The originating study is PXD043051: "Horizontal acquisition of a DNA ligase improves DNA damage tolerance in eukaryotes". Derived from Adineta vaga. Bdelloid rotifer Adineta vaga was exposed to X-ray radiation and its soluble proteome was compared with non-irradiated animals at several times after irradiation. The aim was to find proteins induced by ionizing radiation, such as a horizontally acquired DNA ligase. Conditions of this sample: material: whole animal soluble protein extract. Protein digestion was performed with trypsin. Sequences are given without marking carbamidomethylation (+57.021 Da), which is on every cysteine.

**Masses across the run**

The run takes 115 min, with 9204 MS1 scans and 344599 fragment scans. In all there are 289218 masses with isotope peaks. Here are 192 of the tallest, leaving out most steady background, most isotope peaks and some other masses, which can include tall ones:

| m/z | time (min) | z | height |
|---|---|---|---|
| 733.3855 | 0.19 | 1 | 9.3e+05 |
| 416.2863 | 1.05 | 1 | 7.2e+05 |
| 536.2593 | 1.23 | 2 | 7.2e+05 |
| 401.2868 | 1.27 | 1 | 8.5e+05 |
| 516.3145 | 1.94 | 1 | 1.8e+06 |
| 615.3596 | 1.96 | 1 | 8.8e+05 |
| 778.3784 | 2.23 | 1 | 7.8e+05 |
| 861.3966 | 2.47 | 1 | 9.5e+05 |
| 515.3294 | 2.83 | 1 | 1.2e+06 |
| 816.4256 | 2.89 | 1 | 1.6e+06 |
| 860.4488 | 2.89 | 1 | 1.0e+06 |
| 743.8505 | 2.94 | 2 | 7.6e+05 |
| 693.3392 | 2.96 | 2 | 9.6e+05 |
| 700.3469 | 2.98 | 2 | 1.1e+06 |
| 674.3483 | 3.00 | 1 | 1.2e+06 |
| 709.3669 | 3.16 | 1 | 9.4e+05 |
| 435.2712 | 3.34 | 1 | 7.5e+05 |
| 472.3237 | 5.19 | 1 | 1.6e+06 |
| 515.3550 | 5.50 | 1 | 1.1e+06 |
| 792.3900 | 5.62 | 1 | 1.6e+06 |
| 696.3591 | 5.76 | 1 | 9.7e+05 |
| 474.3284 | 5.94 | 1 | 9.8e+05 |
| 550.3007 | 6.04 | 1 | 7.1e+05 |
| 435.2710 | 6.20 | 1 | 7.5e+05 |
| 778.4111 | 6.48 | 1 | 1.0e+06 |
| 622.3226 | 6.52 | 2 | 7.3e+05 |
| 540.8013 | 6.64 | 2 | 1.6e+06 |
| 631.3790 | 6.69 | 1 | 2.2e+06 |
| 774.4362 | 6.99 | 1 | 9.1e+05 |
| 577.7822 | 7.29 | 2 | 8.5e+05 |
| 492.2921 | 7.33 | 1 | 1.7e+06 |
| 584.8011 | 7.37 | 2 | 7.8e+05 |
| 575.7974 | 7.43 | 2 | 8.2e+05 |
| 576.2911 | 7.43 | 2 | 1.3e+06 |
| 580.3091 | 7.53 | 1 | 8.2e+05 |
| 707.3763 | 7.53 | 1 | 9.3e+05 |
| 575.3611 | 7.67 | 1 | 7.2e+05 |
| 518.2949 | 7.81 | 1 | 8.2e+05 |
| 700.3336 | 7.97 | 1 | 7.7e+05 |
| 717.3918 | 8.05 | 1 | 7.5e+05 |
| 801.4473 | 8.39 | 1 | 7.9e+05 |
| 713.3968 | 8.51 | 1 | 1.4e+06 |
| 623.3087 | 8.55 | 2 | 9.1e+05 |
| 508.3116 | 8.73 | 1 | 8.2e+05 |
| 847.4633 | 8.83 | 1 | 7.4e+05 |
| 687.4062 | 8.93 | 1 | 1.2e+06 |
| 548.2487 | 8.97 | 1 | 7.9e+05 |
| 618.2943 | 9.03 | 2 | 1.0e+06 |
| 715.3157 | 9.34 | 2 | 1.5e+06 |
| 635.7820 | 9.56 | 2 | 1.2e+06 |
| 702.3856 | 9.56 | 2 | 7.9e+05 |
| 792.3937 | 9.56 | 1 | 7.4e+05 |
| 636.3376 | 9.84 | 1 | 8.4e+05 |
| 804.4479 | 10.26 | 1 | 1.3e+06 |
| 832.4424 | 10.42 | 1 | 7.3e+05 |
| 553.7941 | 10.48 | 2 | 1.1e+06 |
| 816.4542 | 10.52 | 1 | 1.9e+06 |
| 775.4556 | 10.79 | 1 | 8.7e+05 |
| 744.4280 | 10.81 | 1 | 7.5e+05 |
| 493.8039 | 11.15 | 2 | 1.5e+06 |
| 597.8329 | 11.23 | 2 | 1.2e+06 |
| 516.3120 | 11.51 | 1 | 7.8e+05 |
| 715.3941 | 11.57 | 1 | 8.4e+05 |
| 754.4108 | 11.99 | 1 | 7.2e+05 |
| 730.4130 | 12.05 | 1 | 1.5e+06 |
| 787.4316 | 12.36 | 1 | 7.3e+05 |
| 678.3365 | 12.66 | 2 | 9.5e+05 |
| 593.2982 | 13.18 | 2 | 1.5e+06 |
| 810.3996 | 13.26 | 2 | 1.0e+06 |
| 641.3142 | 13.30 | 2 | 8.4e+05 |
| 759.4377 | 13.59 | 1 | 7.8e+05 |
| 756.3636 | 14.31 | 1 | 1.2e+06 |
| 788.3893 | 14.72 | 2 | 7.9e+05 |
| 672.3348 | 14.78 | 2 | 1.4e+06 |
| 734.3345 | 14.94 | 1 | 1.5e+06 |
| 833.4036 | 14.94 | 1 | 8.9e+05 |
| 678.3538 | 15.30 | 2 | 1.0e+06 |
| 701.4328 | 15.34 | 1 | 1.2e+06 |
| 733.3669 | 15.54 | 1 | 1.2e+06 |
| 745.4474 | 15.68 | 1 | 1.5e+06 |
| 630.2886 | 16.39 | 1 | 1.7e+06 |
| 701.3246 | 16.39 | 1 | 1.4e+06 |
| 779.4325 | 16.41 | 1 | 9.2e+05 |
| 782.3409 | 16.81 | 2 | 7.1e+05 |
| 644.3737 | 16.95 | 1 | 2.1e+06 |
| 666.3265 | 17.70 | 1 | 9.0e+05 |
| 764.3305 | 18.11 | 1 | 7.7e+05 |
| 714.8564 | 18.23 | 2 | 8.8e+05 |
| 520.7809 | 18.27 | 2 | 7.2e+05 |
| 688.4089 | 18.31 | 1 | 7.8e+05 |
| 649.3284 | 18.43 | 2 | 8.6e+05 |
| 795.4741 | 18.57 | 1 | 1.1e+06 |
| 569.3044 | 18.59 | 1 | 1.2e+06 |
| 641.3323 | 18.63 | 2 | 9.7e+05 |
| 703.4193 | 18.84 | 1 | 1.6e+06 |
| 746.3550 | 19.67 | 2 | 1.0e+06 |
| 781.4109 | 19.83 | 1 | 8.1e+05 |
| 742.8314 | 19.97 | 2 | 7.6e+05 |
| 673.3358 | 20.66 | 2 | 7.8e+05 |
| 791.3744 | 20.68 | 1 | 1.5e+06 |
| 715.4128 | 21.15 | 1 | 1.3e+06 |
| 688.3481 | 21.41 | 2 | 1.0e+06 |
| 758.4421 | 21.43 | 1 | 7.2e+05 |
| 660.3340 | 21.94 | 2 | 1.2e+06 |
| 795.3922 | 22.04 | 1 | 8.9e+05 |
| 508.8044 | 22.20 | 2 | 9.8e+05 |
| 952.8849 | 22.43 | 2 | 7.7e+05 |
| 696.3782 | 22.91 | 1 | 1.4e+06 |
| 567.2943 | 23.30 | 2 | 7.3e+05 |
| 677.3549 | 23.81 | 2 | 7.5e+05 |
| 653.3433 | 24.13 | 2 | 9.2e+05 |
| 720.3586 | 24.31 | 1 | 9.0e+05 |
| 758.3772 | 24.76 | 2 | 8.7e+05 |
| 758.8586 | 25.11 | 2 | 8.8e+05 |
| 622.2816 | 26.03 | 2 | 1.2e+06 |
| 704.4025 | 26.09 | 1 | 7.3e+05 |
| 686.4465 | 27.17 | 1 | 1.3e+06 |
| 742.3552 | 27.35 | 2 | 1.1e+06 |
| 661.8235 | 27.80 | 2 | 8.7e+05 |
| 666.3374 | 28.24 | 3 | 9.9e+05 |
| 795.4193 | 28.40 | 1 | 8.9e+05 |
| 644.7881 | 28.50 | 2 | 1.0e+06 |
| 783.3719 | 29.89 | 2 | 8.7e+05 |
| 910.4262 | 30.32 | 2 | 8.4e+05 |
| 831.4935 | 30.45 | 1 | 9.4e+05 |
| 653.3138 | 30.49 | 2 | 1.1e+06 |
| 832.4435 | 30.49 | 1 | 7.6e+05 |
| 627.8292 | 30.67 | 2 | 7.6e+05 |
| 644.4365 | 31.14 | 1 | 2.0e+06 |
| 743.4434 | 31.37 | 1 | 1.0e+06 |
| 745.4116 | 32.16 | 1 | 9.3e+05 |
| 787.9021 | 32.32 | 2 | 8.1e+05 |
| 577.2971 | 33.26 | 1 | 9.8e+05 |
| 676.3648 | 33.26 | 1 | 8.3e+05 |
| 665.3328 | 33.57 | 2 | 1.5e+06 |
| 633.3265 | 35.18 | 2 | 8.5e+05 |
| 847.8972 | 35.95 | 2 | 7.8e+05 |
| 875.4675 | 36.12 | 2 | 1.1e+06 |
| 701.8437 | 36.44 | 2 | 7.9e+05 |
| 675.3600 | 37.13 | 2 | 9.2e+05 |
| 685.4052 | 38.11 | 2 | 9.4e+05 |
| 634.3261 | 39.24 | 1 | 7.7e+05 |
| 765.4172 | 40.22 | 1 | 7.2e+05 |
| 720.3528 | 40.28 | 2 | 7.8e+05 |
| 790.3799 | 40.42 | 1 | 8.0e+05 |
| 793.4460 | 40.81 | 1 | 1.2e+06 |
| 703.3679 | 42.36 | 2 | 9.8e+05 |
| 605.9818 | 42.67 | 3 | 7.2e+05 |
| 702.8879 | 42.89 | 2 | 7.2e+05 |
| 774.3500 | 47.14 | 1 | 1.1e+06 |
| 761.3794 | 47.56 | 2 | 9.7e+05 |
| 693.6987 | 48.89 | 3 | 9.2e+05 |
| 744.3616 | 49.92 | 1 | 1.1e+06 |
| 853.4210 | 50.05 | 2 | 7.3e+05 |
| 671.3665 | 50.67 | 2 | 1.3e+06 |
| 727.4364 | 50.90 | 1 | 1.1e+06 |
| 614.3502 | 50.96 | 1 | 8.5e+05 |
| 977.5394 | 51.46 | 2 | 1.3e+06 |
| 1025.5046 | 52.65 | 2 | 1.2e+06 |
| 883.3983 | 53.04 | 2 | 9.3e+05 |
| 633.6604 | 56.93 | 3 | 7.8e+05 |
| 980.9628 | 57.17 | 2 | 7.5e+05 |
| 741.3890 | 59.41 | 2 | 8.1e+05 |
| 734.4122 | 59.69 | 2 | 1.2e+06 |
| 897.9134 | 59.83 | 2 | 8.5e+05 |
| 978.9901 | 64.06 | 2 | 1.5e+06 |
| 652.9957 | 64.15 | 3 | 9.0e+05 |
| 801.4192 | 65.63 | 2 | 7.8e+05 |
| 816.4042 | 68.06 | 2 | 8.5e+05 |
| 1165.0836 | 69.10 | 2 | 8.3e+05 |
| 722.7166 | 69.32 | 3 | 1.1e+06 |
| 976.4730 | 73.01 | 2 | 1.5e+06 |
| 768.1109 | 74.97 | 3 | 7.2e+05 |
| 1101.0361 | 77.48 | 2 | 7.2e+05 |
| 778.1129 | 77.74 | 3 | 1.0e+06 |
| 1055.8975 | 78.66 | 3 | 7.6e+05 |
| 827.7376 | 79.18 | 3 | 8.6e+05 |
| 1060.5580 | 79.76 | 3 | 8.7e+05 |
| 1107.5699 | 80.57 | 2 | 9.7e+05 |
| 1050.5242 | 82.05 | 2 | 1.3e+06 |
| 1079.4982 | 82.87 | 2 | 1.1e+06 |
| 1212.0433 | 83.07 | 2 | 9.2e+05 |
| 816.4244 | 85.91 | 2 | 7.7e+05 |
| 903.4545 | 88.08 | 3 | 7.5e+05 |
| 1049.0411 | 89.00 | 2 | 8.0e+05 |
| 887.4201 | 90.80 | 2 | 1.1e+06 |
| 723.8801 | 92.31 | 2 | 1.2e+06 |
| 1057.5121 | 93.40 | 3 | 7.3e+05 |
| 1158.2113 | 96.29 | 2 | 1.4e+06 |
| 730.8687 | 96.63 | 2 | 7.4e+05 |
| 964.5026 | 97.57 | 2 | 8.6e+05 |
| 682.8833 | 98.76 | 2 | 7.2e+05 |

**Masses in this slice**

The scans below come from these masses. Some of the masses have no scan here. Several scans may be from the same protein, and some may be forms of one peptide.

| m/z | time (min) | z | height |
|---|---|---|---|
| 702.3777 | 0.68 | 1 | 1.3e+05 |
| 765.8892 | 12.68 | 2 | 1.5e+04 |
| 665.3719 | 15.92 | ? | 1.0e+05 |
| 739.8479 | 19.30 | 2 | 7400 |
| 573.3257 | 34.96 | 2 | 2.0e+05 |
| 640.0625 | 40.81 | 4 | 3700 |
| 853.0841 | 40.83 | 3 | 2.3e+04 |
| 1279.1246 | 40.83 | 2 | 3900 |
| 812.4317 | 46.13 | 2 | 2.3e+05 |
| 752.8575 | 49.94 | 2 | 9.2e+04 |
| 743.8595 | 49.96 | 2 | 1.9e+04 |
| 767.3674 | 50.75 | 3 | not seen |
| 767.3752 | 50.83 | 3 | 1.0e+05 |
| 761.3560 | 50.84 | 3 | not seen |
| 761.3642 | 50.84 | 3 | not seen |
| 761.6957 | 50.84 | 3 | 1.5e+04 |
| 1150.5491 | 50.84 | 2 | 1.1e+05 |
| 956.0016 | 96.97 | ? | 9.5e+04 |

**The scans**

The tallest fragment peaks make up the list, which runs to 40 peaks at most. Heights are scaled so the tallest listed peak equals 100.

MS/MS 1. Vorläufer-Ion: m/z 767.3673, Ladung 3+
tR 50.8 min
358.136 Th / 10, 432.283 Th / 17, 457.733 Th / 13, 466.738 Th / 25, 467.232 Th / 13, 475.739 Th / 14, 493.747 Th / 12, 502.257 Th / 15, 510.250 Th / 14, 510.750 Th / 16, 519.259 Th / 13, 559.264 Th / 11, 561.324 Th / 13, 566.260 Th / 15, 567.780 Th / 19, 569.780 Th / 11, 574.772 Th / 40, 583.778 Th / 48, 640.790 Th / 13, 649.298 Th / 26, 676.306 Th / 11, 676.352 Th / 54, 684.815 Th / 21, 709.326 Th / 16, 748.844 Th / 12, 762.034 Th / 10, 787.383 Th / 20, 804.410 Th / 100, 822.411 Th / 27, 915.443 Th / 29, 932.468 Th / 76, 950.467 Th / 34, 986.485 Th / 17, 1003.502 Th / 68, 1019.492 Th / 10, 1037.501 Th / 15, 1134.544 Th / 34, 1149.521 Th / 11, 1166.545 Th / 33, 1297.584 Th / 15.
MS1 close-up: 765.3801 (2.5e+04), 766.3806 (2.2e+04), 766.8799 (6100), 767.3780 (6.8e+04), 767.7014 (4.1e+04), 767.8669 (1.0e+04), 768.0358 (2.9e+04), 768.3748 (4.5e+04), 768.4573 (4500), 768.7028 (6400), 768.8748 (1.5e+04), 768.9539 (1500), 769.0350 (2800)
Peak identities: [(804.410, "y7+"), (932.468, "y8+"), (1003.502, "y9+"), (676.352, "y6+"), (583.778, "b10++"), (574.772, "b10-H2O++"), (1134.544, "y10+"), (950.467, "b8+"), (1166.545, "b10+"), (915.443, "y16++"), (822.411, "b7+"), (649.298, "b11++"), (466.738, "y8++"), (684.815, "b12++"), (787.383, "y7-NH3+"), (567.780, "y10++"), (986.485, "y9-NH3+"), (432.283, "y4+"), (709.326, "b6+"), (510.750, "b9-H2O++ isotope"), (1297.584, "b11+"), (1037.501, "b9+"), (502.257, "y9++"), (475.739, "b8++"), (510.250, "b9-H2O++"), (519.259, "b9++"), (561.324, "y5+"), (457.733, "y8-H2O++"), (748.844, "b13++"), (493.747, "y9-NH3++"), (676.306, "b12-NH3++"), (1149.521, "b10-NH3+"), (559.264, "y10-NH3++"), (1019.492, "b9-H2O+"), (358.136, "b3+")]
Candidate: DNQIHTLQSEMAQQDETIAK (0.99)
From: Myosin heavy chain (EDS130_LOCUS11407, A0A814BX04, Adineta ricciae)

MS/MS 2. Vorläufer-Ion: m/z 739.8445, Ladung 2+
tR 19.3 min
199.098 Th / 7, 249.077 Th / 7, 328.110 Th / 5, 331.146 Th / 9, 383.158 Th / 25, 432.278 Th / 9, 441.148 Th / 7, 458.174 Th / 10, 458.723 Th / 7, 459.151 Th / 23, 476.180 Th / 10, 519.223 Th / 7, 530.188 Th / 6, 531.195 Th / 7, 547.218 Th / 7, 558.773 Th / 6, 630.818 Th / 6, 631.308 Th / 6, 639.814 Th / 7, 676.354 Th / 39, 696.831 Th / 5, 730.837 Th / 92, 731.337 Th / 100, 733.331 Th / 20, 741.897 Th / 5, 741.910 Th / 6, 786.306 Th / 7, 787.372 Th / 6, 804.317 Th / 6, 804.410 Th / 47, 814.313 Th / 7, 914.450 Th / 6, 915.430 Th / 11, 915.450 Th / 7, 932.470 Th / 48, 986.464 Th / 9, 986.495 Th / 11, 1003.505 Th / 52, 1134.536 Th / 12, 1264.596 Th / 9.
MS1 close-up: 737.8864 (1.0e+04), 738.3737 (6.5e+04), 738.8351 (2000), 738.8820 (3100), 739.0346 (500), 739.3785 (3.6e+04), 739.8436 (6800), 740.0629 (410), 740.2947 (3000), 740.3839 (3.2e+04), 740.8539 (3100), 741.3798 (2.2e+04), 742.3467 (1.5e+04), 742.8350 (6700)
Against scan 1, the neutral mass is about 821.41 Da lighter. Recurring here: that scan's y4+, y6+, y7+, y8+, y9+ and y10+. Moved by the same mass: that scan's b11+ to 476.180 (b4+ here).
Peak identities: [(731.337, "prec-NH3++"), (730.837, "prec-H2O++"), (1003.505, "y9+"), (932.470, "y8+"), (804.410, "y7+"), (676.354, "y6+"), (459.151, "b4-NH3+"), (1134.536, "y10+"), (476.180, "b4+"), (458.174, "b4-H2O+"), (331.146, "internal MAQ"), (432.278, "y4+"), (786.306, "b7-NH3+"), (547.218, "b5+"), (915.450, "y8-NH3+"), (519.223, "a5+"), (558.773, "y10-H2O++"), (787.372, "y7-NH3+"), (914.450, "y8-H2O+"), (530.188, "b5-NH3+"), (328.110, "b3-NH3+")]
Candidate: QSEMAQQDETIAK (0.99)
From: Myosin heavy chain (EDS130_LOCUS11407, A0A814BX04, Adineta ricciae)

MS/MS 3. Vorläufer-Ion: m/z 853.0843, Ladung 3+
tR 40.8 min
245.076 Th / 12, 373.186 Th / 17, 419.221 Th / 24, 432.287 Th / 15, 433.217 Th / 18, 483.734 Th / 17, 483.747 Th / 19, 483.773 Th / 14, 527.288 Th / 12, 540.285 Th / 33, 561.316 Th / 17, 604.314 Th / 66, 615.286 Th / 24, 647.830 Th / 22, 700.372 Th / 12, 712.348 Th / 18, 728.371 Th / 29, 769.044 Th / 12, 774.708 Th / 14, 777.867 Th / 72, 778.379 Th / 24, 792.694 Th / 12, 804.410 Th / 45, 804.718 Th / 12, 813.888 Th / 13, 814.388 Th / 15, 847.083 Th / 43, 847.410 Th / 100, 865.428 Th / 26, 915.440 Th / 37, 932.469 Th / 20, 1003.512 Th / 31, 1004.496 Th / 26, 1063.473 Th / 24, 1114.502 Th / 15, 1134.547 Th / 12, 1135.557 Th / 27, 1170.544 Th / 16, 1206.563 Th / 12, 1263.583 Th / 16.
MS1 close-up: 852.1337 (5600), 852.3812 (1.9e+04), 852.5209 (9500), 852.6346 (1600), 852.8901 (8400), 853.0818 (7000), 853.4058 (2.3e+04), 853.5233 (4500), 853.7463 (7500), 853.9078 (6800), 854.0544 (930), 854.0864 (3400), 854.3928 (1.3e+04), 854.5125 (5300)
Compared with scan 1, the neutral mass is about 257.15 Da heavier. The peaks in common include that scan's y4+, y5+, y7+, y8+, y9+, y10+ and y16++. Moved by the same mass, divided by the ion's charge: scan 1's b3+ to 615.286 (b5+ here), b8++ to 604.314 (b10++ here), b9++ to 647.830 (b11++ here), b10++ to 712.348 (b12++ here), b11++ to 777.867 (b13++ here).
Peak identities: [(847.410, "prec-NH3+++"), (777.867, "b13++"), (604.314, "b10++"), (804.410, "y7+"), (847.083, "prec-H2O+++"), (915.440, "y16++"), (540.285, "b9++"), (1003.512, "y9+"), (728.371, "b6+"), (865.428, "b7+"), (1063.473, "b18++"), (615.286, "b5+"), (647.830, "b11++"), (932.469, "y8+"), (483.747, "b8++"), (433.217, "b7++"), (712.348, "b12++"), (561.316, "y5+"), (373.186, "b3+"), (1263.583, "y11+"), (1170.544, "b20++"), (432.287, "y4+"), (700.372, "a6+"), (1134.547, "y10+"), (245.076, "internal DE")]
Candidate: TRDNQIHTLQSEMAQQDETIAK (0.99)
From: Myosin heavy chain (EDS130_LOCUS11407, A0A814BX04, Adineta ricciae)

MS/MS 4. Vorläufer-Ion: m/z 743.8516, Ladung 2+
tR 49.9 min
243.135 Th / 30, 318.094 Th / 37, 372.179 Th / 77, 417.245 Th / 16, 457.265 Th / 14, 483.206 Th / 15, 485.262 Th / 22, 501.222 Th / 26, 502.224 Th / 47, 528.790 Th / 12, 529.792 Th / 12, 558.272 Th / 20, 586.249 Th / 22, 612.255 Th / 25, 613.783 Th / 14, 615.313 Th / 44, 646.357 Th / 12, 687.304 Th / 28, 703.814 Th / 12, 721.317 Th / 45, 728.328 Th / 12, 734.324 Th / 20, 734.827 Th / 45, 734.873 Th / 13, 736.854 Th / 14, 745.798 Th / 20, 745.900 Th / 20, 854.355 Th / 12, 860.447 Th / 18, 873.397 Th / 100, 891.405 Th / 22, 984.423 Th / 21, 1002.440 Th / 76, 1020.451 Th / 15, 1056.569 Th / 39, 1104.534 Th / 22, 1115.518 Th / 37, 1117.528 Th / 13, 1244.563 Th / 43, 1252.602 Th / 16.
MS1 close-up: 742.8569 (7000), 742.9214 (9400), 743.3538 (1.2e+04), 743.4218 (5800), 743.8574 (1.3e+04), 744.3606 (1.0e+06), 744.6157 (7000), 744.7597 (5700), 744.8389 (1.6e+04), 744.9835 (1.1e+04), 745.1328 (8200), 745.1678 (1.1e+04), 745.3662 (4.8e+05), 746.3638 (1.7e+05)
Peak identities: [(873.397, "y7+"), (372.179, "b3+"), (1002.440, "y8+"), (502.224, "y4+"), (615.313, "y5+"), (1244.563, "y10+"), (1115.518, "y9+"), (243.135, "b2+"), (687.304, "y11++"), (501.222, "internal EELE"), (485.262, "b4+"), (984.423, "y8-H2O+"), (558.272, "y9++"), (613.783, "y10-H2O++"), (457.265, "a4+")]
Candidate: IEELEEELES[-18.0106]ER (0.15); alternatively IEELEEELESE[-18.0106]R (0.10); alternatively IEELEEELE[-18.0106]SER (0.10)
From: Myosin heavy chain (EDS130_LOCUS11407, A0A814BX04, Adineta ricciae), if the peptide is right

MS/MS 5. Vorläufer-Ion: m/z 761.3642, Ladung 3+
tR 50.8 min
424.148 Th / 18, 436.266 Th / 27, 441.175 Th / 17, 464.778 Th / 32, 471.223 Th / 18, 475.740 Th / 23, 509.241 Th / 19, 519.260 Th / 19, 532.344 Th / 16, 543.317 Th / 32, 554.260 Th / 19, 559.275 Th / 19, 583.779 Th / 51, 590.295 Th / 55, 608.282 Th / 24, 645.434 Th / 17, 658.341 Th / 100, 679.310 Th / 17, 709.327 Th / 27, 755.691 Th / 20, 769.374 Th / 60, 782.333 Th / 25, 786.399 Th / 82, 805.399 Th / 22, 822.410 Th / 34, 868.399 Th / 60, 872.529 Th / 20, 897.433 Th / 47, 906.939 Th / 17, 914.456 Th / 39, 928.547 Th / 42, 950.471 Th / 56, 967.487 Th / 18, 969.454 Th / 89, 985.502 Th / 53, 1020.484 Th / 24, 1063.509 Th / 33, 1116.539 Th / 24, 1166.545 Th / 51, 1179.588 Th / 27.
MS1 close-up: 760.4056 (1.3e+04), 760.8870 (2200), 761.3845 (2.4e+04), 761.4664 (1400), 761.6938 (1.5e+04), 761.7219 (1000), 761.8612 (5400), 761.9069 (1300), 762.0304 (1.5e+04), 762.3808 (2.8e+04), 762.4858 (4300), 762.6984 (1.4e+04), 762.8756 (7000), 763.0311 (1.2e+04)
Against scan 1, this peptide measures about 18.01 Da lighter. Recurring here: that scan's b6+, b7+, b8+, b8++, b9++, b10+ and b10++. Moved by the same mass: scan 1's y5+ to 543.317, y6+ to 658.341, y7+ to 786.399, y8+ to 914.456, y9+ to 985.502.
Peak identities: [(658.341, "y6+"), (786.399, "y7+"), (769.374, "y7-NH3+"), (950.471, "b8+"), (985.502, "y9+"), (583.779, "b10++"), (1166.545, "b10+"), (897.433, "y8-NH3+"), (914.456, "y8+"), (822.410, "b7+"), (543.317, "y5+"), (709.327, "b6+"), (608.282, "b5+"), (1020.484, "b9-NH3+"), (1116.539, "y10+"), (475.740, "b8++"), (805.399, "b7-NH3+"), (755.691, "prec-NH3+++"), (519.260, "b9++"), (471.223, "b4+"), (967.487, "y9-H2O+")]
Candidate: DNQIHTLQSEMAQQDET[-18.0106]IAK (0.50); alternatively DNQIHTLQSEMAQQDE[-18.0106]TIAK (0.25); alternatively DNQIHTLQSEMAQQD[-18.0106]ETIAK (0.10)
From: Myosin heavy chain (EDS130_LOCUS11407, A0A814BX04, Adineta ricciae)

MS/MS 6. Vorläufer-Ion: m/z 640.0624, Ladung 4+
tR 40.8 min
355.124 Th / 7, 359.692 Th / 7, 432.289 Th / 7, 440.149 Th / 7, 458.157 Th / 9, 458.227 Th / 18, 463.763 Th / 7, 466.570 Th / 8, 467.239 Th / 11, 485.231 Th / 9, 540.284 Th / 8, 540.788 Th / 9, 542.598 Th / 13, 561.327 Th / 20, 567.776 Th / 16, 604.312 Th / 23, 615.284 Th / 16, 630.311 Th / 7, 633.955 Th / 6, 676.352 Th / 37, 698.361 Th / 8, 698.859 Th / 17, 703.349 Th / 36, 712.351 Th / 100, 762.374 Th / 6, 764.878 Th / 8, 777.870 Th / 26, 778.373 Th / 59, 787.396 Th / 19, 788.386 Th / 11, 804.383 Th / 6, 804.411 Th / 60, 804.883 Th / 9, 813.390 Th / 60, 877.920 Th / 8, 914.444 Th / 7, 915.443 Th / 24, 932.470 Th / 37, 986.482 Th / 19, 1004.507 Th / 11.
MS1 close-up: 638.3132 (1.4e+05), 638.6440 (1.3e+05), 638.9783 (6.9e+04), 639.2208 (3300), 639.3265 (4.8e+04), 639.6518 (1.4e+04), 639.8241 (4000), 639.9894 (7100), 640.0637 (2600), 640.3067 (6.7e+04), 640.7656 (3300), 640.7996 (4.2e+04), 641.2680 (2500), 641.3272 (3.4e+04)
The same neutral mass as scan 3, in a different charge state and at about the same time. Shared peaks include scan 3's b10++, b12++, b13++, y4+, y5+, y7+, y8+ and y16++.
Peak identities: [(712.351, "b12++"), (804.411, "y7+"), (813.390, "b14++"), (932.470, "y8+"), (676.352, "y6+"), (703.349, "b12-H2O++"), (777.870, "b13++"), (915.443, "y16++"), (604.312, "b10++"), (561.327, "y5+"), (986.482, "y9-NH3+"), (787.396, "y7-NH3+"), (458.227, "y8-NH3++"), (615.284, "b5+"), (567.776, "y10++"), (542.598, "b14+++"), (540.788, "b9++ isotope"), (804.883, "b14-NH3++"), (540.284, "b9++"), (432.289, "y4+"), (804.383, "b21+++")]
Candidate: TRDNQIHTLQSEMAQQDETIAK (0.99)
From: Myosin heavy chain (EDS130_LOCUS11407, A0A814BX04, Adineta ricciae)

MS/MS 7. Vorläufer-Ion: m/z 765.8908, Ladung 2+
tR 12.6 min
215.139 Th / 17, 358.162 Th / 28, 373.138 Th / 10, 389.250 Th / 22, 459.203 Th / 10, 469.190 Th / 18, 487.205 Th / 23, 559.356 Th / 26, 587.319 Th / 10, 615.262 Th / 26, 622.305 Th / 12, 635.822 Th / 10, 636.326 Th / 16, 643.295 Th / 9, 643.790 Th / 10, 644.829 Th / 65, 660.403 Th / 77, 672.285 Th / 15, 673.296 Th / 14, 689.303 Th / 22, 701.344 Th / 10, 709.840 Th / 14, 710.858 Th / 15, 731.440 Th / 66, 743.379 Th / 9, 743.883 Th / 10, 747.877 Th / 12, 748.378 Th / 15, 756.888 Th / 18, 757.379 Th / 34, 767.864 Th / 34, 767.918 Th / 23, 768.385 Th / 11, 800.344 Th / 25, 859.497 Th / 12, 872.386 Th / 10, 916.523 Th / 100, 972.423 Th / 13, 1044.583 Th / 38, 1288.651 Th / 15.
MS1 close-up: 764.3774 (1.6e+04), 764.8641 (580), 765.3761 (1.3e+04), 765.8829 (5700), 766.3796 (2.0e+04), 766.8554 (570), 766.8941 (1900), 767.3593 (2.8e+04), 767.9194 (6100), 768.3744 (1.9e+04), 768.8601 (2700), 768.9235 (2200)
Peak identities: [(916.523, "y9+"), (660.403, "y6+"), (731.440, "y7+"), (644.829, "y12++"), (1044.583, "y10+"), (757.379, "prec-NH3++"), (358.162, "b3+"), (559.356, "y5+"), (615.262, "b5+"), (800.344, "b7+"), (487.205, "b4+"), (756.888, "prec-H2O++"), (469.190, "b4-H2O+"), (215.139, "a2+"), (636.326, "y12-H2O++ isotope"), (672.285, "b6+"), (1288.651, "y12+"), (972.423, "b9+"), (859.497, "y8+"), (635.822, "y12-H2O++"), (587.319, "y11++"), (373.138, "internal DEQ")]
Candidate: LEDEQGQATNLGKK (0.99)
From: Myosin heavy chain (EDS130_LOCUS11407, A0A814BX04, Adineta ricciae)

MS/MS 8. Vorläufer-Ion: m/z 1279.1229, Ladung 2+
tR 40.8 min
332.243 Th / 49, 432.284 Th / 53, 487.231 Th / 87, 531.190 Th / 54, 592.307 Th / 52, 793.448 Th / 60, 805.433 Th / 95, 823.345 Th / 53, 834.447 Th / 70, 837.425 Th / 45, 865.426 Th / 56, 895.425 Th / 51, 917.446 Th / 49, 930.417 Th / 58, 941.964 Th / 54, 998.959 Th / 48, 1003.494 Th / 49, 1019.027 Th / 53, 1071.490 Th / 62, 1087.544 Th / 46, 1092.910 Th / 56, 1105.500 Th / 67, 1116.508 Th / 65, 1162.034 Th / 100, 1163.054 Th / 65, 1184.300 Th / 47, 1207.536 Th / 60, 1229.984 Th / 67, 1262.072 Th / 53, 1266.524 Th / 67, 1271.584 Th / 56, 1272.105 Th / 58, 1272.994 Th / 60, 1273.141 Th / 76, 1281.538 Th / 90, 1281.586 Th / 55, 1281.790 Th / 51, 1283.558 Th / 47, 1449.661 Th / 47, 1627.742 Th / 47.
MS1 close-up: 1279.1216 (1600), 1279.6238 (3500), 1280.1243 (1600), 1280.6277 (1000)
Same neutral mass as scan 3, at another charge and at about the same time. Recurring here: scan 3's b7+, y4+ and y9+.
Peak identities: [(1162.034, "b20-NH3++"), (487.231, "b4+"), (1105.500, "b19-NH3++"), (865.426, "b7+"), (432.284, "y4+"), (1003.494, "y9+"), (998.959, "b17++"), (837.425, "a7+")]
Candidate: TRDNQIHTLQSEMAQQDETIAK (0.60)
From: Myosin heavy chain (EDS130_LOCUS11407, A0A814BX04, Adineta ricciae), if the peptide is right

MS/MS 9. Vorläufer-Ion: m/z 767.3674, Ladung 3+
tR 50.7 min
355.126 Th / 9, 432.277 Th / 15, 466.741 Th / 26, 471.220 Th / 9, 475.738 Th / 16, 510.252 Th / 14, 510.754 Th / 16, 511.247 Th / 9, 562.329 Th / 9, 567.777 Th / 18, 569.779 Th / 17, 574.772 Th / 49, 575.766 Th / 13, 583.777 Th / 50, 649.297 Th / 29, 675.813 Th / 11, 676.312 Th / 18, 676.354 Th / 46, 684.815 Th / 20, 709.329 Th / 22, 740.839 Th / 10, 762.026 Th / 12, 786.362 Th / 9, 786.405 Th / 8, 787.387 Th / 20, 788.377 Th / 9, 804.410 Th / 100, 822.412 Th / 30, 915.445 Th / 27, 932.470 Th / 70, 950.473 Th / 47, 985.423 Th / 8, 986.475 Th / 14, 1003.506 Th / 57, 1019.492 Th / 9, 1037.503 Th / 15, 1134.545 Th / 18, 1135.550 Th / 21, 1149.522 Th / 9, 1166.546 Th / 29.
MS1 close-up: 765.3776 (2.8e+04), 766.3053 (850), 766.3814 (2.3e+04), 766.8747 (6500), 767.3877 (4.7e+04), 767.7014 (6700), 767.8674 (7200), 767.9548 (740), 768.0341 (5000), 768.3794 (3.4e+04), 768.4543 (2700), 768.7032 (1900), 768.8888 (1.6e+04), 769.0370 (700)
The same precursor as scan 1 and at about the same time. Shared peaks include that scan's y6+, y7+, y8+, y8++, y9+, y10+, y10++ and y16++.
Peak identities: [(804.410, "y7+"), (932.470, "y8+"), (1003.506, "y9+"), (583.777, "b10++"), (574.772, "b10-H2O++"), (950.473, "b8+"), (676.354, "y6+"), (822.412, "b7+"), (1166.546, "b10+"), (649.297, "b11++"), (915.445, "y16++"), (466.741, "y8++"), (709.329, "b6+"), (1135.550, "y10+ isotope"), (684.815, "b12++"), (787.387, "y7-NH3+"), (676.312, "y12++ isotope"), (567.777, "y10++"), (1134.545, "y10+"), (475.738, "b8++"), (510.754, "b9-H2O++ isotope"), (1037.503, "b9+"), (510.252, "b9-H2O++"), (986.475, "y9-NH3+"), (675.813, "y12++"), (1019.492, "b9-H2O+"), (1149.522, "b10-NH3+"), (471.220, "b4+"), (985.423, "b17++"), (786.405, "y7-H2O+")]
Candidate: DNQIHTLQSEMAQQDETIAK (0.99)
From: Myosin heavy chain (EDS130_LOCUS11407, A0A814BX04, Adineta ricciae)

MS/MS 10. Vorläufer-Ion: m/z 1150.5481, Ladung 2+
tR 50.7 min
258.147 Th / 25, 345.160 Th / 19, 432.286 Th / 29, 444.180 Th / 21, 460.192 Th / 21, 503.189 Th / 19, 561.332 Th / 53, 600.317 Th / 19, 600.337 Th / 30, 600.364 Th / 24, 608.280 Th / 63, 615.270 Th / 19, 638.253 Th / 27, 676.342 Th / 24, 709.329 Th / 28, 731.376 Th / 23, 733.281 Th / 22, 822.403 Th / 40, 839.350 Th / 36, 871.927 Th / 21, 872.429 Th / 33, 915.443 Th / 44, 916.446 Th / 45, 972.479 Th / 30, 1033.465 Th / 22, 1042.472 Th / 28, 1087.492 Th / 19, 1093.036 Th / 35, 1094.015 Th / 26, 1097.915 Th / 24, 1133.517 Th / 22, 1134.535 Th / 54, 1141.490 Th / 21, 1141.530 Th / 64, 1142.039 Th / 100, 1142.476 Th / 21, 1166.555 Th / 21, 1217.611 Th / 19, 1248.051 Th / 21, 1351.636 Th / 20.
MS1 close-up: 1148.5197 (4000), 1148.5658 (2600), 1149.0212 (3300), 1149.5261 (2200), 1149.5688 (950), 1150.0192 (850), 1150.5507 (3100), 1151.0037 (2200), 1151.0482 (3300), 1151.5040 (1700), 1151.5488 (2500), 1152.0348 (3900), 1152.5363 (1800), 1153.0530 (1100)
The same neutral mass as scan 9, in a different charge state and at about the same time. The peaks in common include that scan's b6+, b7+, b10+, y6+, y10+ and y16++.
Peak identities: [(1142.039, "prec-NH3++"), (1141.530, "prec-H2O++"), (608.280, "b5+"), (1134.535, "y10+"), (561.332, "y5+"), (915.443, "y16++"), (822.403, "b7+"), (1093.036, "y19++"), (432.286, "y4+"), (709.329, "b6+"), (676.342, "y6+"), (1033.465, "b18-NH3++"), (1166.555, "b10+")]
Candidate: DNQIHTLQSEMAQQDETIAK (0.90)
From: Myosin heavy chain (EDS130_LOCUS11407, A0A814BX04, Adineta ricciae)

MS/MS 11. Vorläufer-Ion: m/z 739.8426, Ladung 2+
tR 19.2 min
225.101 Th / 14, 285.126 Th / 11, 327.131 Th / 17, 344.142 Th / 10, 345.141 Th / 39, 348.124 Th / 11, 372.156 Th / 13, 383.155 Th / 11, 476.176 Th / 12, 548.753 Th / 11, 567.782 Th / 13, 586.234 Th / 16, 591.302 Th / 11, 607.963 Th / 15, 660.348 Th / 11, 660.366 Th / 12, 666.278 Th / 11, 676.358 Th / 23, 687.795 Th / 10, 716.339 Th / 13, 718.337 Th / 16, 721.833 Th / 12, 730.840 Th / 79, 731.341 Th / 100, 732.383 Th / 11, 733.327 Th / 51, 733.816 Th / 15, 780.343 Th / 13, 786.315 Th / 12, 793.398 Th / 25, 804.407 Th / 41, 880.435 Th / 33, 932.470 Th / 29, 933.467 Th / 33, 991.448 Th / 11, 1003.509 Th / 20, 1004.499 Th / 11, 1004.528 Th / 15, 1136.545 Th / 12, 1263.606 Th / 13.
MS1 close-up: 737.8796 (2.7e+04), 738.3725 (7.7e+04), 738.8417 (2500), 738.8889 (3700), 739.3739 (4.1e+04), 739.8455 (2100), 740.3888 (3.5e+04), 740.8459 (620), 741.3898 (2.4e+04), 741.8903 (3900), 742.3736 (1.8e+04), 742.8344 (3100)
The same precursor as scan 2 and at about the same time. The peaks in common include that scan's b4+, y6+, y7+, y8+ and y9+.
Peak identities: [(731.341, "prec-NH3++"), (730.840, "prec-H2O++"), (804.407, "y7+"), (345.141, "b3+"), (933.467, "y8+ isotope"), (932.470, "y8+"), (676.358, "y6+"), (1003.509, "y9+"), (327.131, "b3-H2O+"), (567.782, "y10++"), (1263.606, "y11+"), (786.315, "b7-NH3+"), (476.176, "b4+"), (348.124, "internal SEM")]
Candidate: QSEMAQQDETIAK (0.99)
From: Myosin heavy chain (EDS130_LOCUS11407, A0A814BX04, Adineta ricciae)

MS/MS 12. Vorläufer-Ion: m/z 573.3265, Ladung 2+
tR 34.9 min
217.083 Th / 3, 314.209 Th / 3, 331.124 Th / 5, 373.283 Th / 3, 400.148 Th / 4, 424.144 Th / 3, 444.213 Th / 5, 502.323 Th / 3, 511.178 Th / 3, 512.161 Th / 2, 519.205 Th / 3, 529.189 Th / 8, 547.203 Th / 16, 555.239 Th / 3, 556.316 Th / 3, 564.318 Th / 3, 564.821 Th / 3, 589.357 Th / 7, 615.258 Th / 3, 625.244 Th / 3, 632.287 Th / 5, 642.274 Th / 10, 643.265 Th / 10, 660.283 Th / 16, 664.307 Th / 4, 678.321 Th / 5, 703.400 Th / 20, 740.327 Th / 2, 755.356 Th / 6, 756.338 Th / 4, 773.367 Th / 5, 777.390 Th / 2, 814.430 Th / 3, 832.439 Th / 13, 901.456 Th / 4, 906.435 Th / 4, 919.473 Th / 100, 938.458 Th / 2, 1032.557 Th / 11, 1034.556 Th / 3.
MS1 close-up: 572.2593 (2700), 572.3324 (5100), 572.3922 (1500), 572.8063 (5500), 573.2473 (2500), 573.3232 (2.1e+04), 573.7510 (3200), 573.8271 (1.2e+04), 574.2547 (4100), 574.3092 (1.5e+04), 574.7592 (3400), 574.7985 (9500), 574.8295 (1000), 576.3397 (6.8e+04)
Peak identities: [(919.473, "y8+"), (703.400, "y6+"), (832.439, "y7+"), (1032.557, "y9+"), (589.357, "y5+"), (755.356, "b7-H2O+"), (773.367, "b7+"), (331.124, "internal SEN"), (901.456, "y8-H2O+"), (756.338, "b7-NH3+"), (814.430, "y7-H2O+"), (502.323, "y4+"), (217.083, "internal SE"), (564.821, "prec-H2O++ isotope"), (373.283, "y3+"), (314.209, "b3+"), (564.318, "prec-H2O++")]
Candidate: LISENSELIK (0.99)
From: Myosin heavy chain (EDS130_LOCUS11407, A0A814BX04, Adineta ricciae)

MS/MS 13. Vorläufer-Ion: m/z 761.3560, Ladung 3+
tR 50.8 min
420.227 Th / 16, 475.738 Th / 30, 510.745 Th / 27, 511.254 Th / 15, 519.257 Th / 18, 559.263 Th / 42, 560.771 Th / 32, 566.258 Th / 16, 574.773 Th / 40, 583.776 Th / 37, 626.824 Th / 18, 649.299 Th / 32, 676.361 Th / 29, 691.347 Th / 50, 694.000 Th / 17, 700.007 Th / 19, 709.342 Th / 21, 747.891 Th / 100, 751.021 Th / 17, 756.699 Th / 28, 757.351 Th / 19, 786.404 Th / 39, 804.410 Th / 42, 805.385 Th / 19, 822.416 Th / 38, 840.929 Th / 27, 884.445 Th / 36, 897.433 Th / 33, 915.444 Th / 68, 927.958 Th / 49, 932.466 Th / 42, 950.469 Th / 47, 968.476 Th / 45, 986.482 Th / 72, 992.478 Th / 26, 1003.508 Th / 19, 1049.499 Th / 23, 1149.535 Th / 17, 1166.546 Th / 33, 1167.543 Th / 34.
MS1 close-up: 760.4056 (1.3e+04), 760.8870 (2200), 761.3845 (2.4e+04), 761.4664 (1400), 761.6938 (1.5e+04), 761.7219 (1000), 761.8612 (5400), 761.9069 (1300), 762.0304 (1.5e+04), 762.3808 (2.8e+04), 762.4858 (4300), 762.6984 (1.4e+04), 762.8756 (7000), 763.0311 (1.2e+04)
Peak identities: none made
Candidate: not identified

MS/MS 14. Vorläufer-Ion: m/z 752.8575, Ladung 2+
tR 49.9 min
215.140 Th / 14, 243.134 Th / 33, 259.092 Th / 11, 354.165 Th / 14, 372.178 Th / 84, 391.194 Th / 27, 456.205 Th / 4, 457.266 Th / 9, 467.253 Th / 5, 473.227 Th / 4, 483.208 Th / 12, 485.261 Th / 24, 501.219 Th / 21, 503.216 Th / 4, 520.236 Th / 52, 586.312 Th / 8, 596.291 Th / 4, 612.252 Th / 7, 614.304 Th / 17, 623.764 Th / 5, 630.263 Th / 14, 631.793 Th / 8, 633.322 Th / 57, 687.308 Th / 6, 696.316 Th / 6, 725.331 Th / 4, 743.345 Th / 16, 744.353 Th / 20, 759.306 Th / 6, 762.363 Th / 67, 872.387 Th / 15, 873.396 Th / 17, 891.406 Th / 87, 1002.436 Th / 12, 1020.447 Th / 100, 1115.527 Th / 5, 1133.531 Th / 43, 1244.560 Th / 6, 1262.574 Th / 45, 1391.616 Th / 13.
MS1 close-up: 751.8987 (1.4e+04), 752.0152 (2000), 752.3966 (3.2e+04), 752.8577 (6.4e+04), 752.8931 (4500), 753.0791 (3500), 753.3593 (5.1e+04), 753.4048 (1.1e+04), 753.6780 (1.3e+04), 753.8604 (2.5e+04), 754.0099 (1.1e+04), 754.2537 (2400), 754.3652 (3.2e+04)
Peak identities: [(1020.447, "y8+"), (891.406, "y7+"), (372.178, "b3+"), (762.363, "y6+"), (633.322, "y5+"), (520.236, "y4+"), (1262.574, "y10+"), (1133.531, "y9+"), (243.134, "b2+"), (391.194, "y3+"), (485.261, "b4+"), (501.219, "internal EELE"), (873.396, "y7-H2O+"), (614.304, "b5+"), (743.345, "b6+"), (872.387, "b7+"), (215.140, "a2+"), (354.165, "b3-H2O+"), (1391.616, "y11+"), (1002.436, "y8-H2O+"), (259.092, "internal EE"), (457.266, "a4+"), (586.312, "a5+"), (631.793, "y10++"), (696.316, "y11++"), (1244.560, "y10-H2O+"), (687.308, "y11-H2O++"), (1115.527, "y9-H2O+"), (467.253, "b4-H2O+"), (596.291, "b5-H2O+"), (725.331, "b6-H2O+")]
Candidate: IEELEEELESER (0.99)
From: Myosin heavy chain (EDS130_LOCUS11407, A0A814BX04, Adineta ricciae)

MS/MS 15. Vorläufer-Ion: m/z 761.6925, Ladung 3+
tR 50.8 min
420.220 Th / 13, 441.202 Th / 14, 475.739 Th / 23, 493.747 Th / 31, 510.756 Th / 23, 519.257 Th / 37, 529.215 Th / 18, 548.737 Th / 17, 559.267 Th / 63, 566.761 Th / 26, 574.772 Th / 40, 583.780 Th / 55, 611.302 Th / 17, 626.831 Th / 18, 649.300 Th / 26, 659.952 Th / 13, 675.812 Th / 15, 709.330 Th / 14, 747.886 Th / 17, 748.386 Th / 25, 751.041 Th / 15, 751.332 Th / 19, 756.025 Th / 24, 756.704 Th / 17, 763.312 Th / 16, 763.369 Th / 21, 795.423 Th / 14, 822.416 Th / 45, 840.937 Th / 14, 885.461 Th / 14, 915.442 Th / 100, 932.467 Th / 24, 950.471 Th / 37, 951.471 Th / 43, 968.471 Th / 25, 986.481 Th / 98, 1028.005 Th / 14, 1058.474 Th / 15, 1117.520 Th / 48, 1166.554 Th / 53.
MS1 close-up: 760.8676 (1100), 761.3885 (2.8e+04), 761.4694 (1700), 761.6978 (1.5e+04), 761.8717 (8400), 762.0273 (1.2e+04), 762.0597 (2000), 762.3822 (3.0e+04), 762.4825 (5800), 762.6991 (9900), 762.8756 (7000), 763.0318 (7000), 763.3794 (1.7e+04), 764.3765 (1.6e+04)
Peak identities: [(915.442, "y8+"), (986.481, "y9+"), (559.267, "y10++"), (583.780, "b10++"), (1166.554, "b10+"), (1117.520, "y10+"), (822.416, "b7+"), (951.471, "b8+ isotope"), (574.772, "b10-H2O++"), (519.257, "b9++"), (950.471, "b8+"), (493.747, "y9++"), (649.300, "b11++"), (968.471, "y9-H2O+"), (932.467, "b8-H2O+"), (756.025, "prec-NH3+++"), (475.739, "b8++"), (675.812, "b12-H2O++"), (709.330, "b6+")]
Candidate: DNQIHTLQSEMAQ[-17.0265]QDETIAK (0.15); alternatively DNQIHTLQSEMAQQ[-17.0265]DETIAK (0.15)
From: Myosin heavy chain (EDS130_LOCUS11407, A0A814BX04, Adineta ricciae), if the peptide is right

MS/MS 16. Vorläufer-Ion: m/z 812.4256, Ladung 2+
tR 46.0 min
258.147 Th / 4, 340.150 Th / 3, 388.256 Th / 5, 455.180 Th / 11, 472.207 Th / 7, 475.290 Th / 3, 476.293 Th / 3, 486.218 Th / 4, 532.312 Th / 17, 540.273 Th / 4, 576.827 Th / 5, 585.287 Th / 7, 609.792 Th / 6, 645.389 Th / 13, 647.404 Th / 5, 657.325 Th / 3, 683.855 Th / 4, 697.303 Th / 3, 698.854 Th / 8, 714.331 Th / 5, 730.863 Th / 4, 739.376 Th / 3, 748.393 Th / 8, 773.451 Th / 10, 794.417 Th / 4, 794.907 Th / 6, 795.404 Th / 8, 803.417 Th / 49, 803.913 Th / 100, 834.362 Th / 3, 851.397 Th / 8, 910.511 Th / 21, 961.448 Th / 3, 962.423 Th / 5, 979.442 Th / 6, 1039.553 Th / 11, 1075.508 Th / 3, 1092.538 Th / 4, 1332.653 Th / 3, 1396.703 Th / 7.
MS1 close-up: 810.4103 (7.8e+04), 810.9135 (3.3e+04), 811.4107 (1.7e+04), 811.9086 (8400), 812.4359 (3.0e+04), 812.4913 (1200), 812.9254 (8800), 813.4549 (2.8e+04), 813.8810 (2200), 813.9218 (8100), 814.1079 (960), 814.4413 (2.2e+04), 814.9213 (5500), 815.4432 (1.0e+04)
Peak identities: none made
Candidate: no reliable match

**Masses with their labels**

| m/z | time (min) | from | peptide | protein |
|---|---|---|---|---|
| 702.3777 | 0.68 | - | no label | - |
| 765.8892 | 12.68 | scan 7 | LEDEQGQATNLGKK | Myosin heavy chain (A0A814BX04) |
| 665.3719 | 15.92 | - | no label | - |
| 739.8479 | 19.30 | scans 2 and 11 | QSEMAQQDETIAK | Myosin heavy chain (A0A814BX04) |
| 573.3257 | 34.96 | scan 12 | LISENSELIK | Myosin heavy chain (A0A814BX04) |
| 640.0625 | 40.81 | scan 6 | TRDNQIHTLQSEMAQQDETIAK | Myosin heavy chain (A0A814BX04) |
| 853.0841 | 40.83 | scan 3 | TRDNQIHTLQSEMAQQDETIAK | Myosin heavy chain (A0A814BX04) |
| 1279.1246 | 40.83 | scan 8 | TRDNQIHTLQSEMAQQDETIAK (uncertain) | Myosin heavy chain (A0A814BX04), if the peptide is right |
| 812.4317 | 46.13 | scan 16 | no label | - |
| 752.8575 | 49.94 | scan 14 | IEELEEELESER | Myosin heavy chain (A0A814BX04) |
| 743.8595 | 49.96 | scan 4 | IEELEEELES[-18.0106]ER (only a guess) | Myosin heavy chain (A0A814BX04), if the peptide is right |
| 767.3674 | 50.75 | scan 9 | DNQIHTLQSEMAQQDETIAK | Myosin heavy chain (A0A814BX04) |
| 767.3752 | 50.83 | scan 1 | DNQIHTLQSEMAQQDETIAK | Myosin heavy chain (A0A814BX04) |
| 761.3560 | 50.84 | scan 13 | no label | - |
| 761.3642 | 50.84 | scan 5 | DNQIHTLQSEMAQQDET[-18.0106]IAK (site uncertain) | Myosin heavy chain (A0A814BX04) |
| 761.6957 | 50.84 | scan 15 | DNQIHTLQSEMAQ[-17.0265]QDETIAK (only a guess) | Myosin heavy chain (A0A814BX04), if the peptide is right |
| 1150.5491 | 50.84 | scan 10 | DNQIHTLQSEMAQQDETIAK | Myosin heavy chain (A0A814BX04) |
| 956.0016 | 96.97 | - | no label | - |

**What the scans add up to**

- Scans 1, 2, 3, 5, 6, 7, 9, 10, 11, 12 and 14: 6 peptides of Myosin heavy chain (EDS130_LOCUS11407, A0A814BX04, Adineta ricciae). These scans cover residues 971-992, 1095-1108, 1116-1127 and 1281-1290 of its 1960 residues. Scans 4, 8 and 15 may belong here too.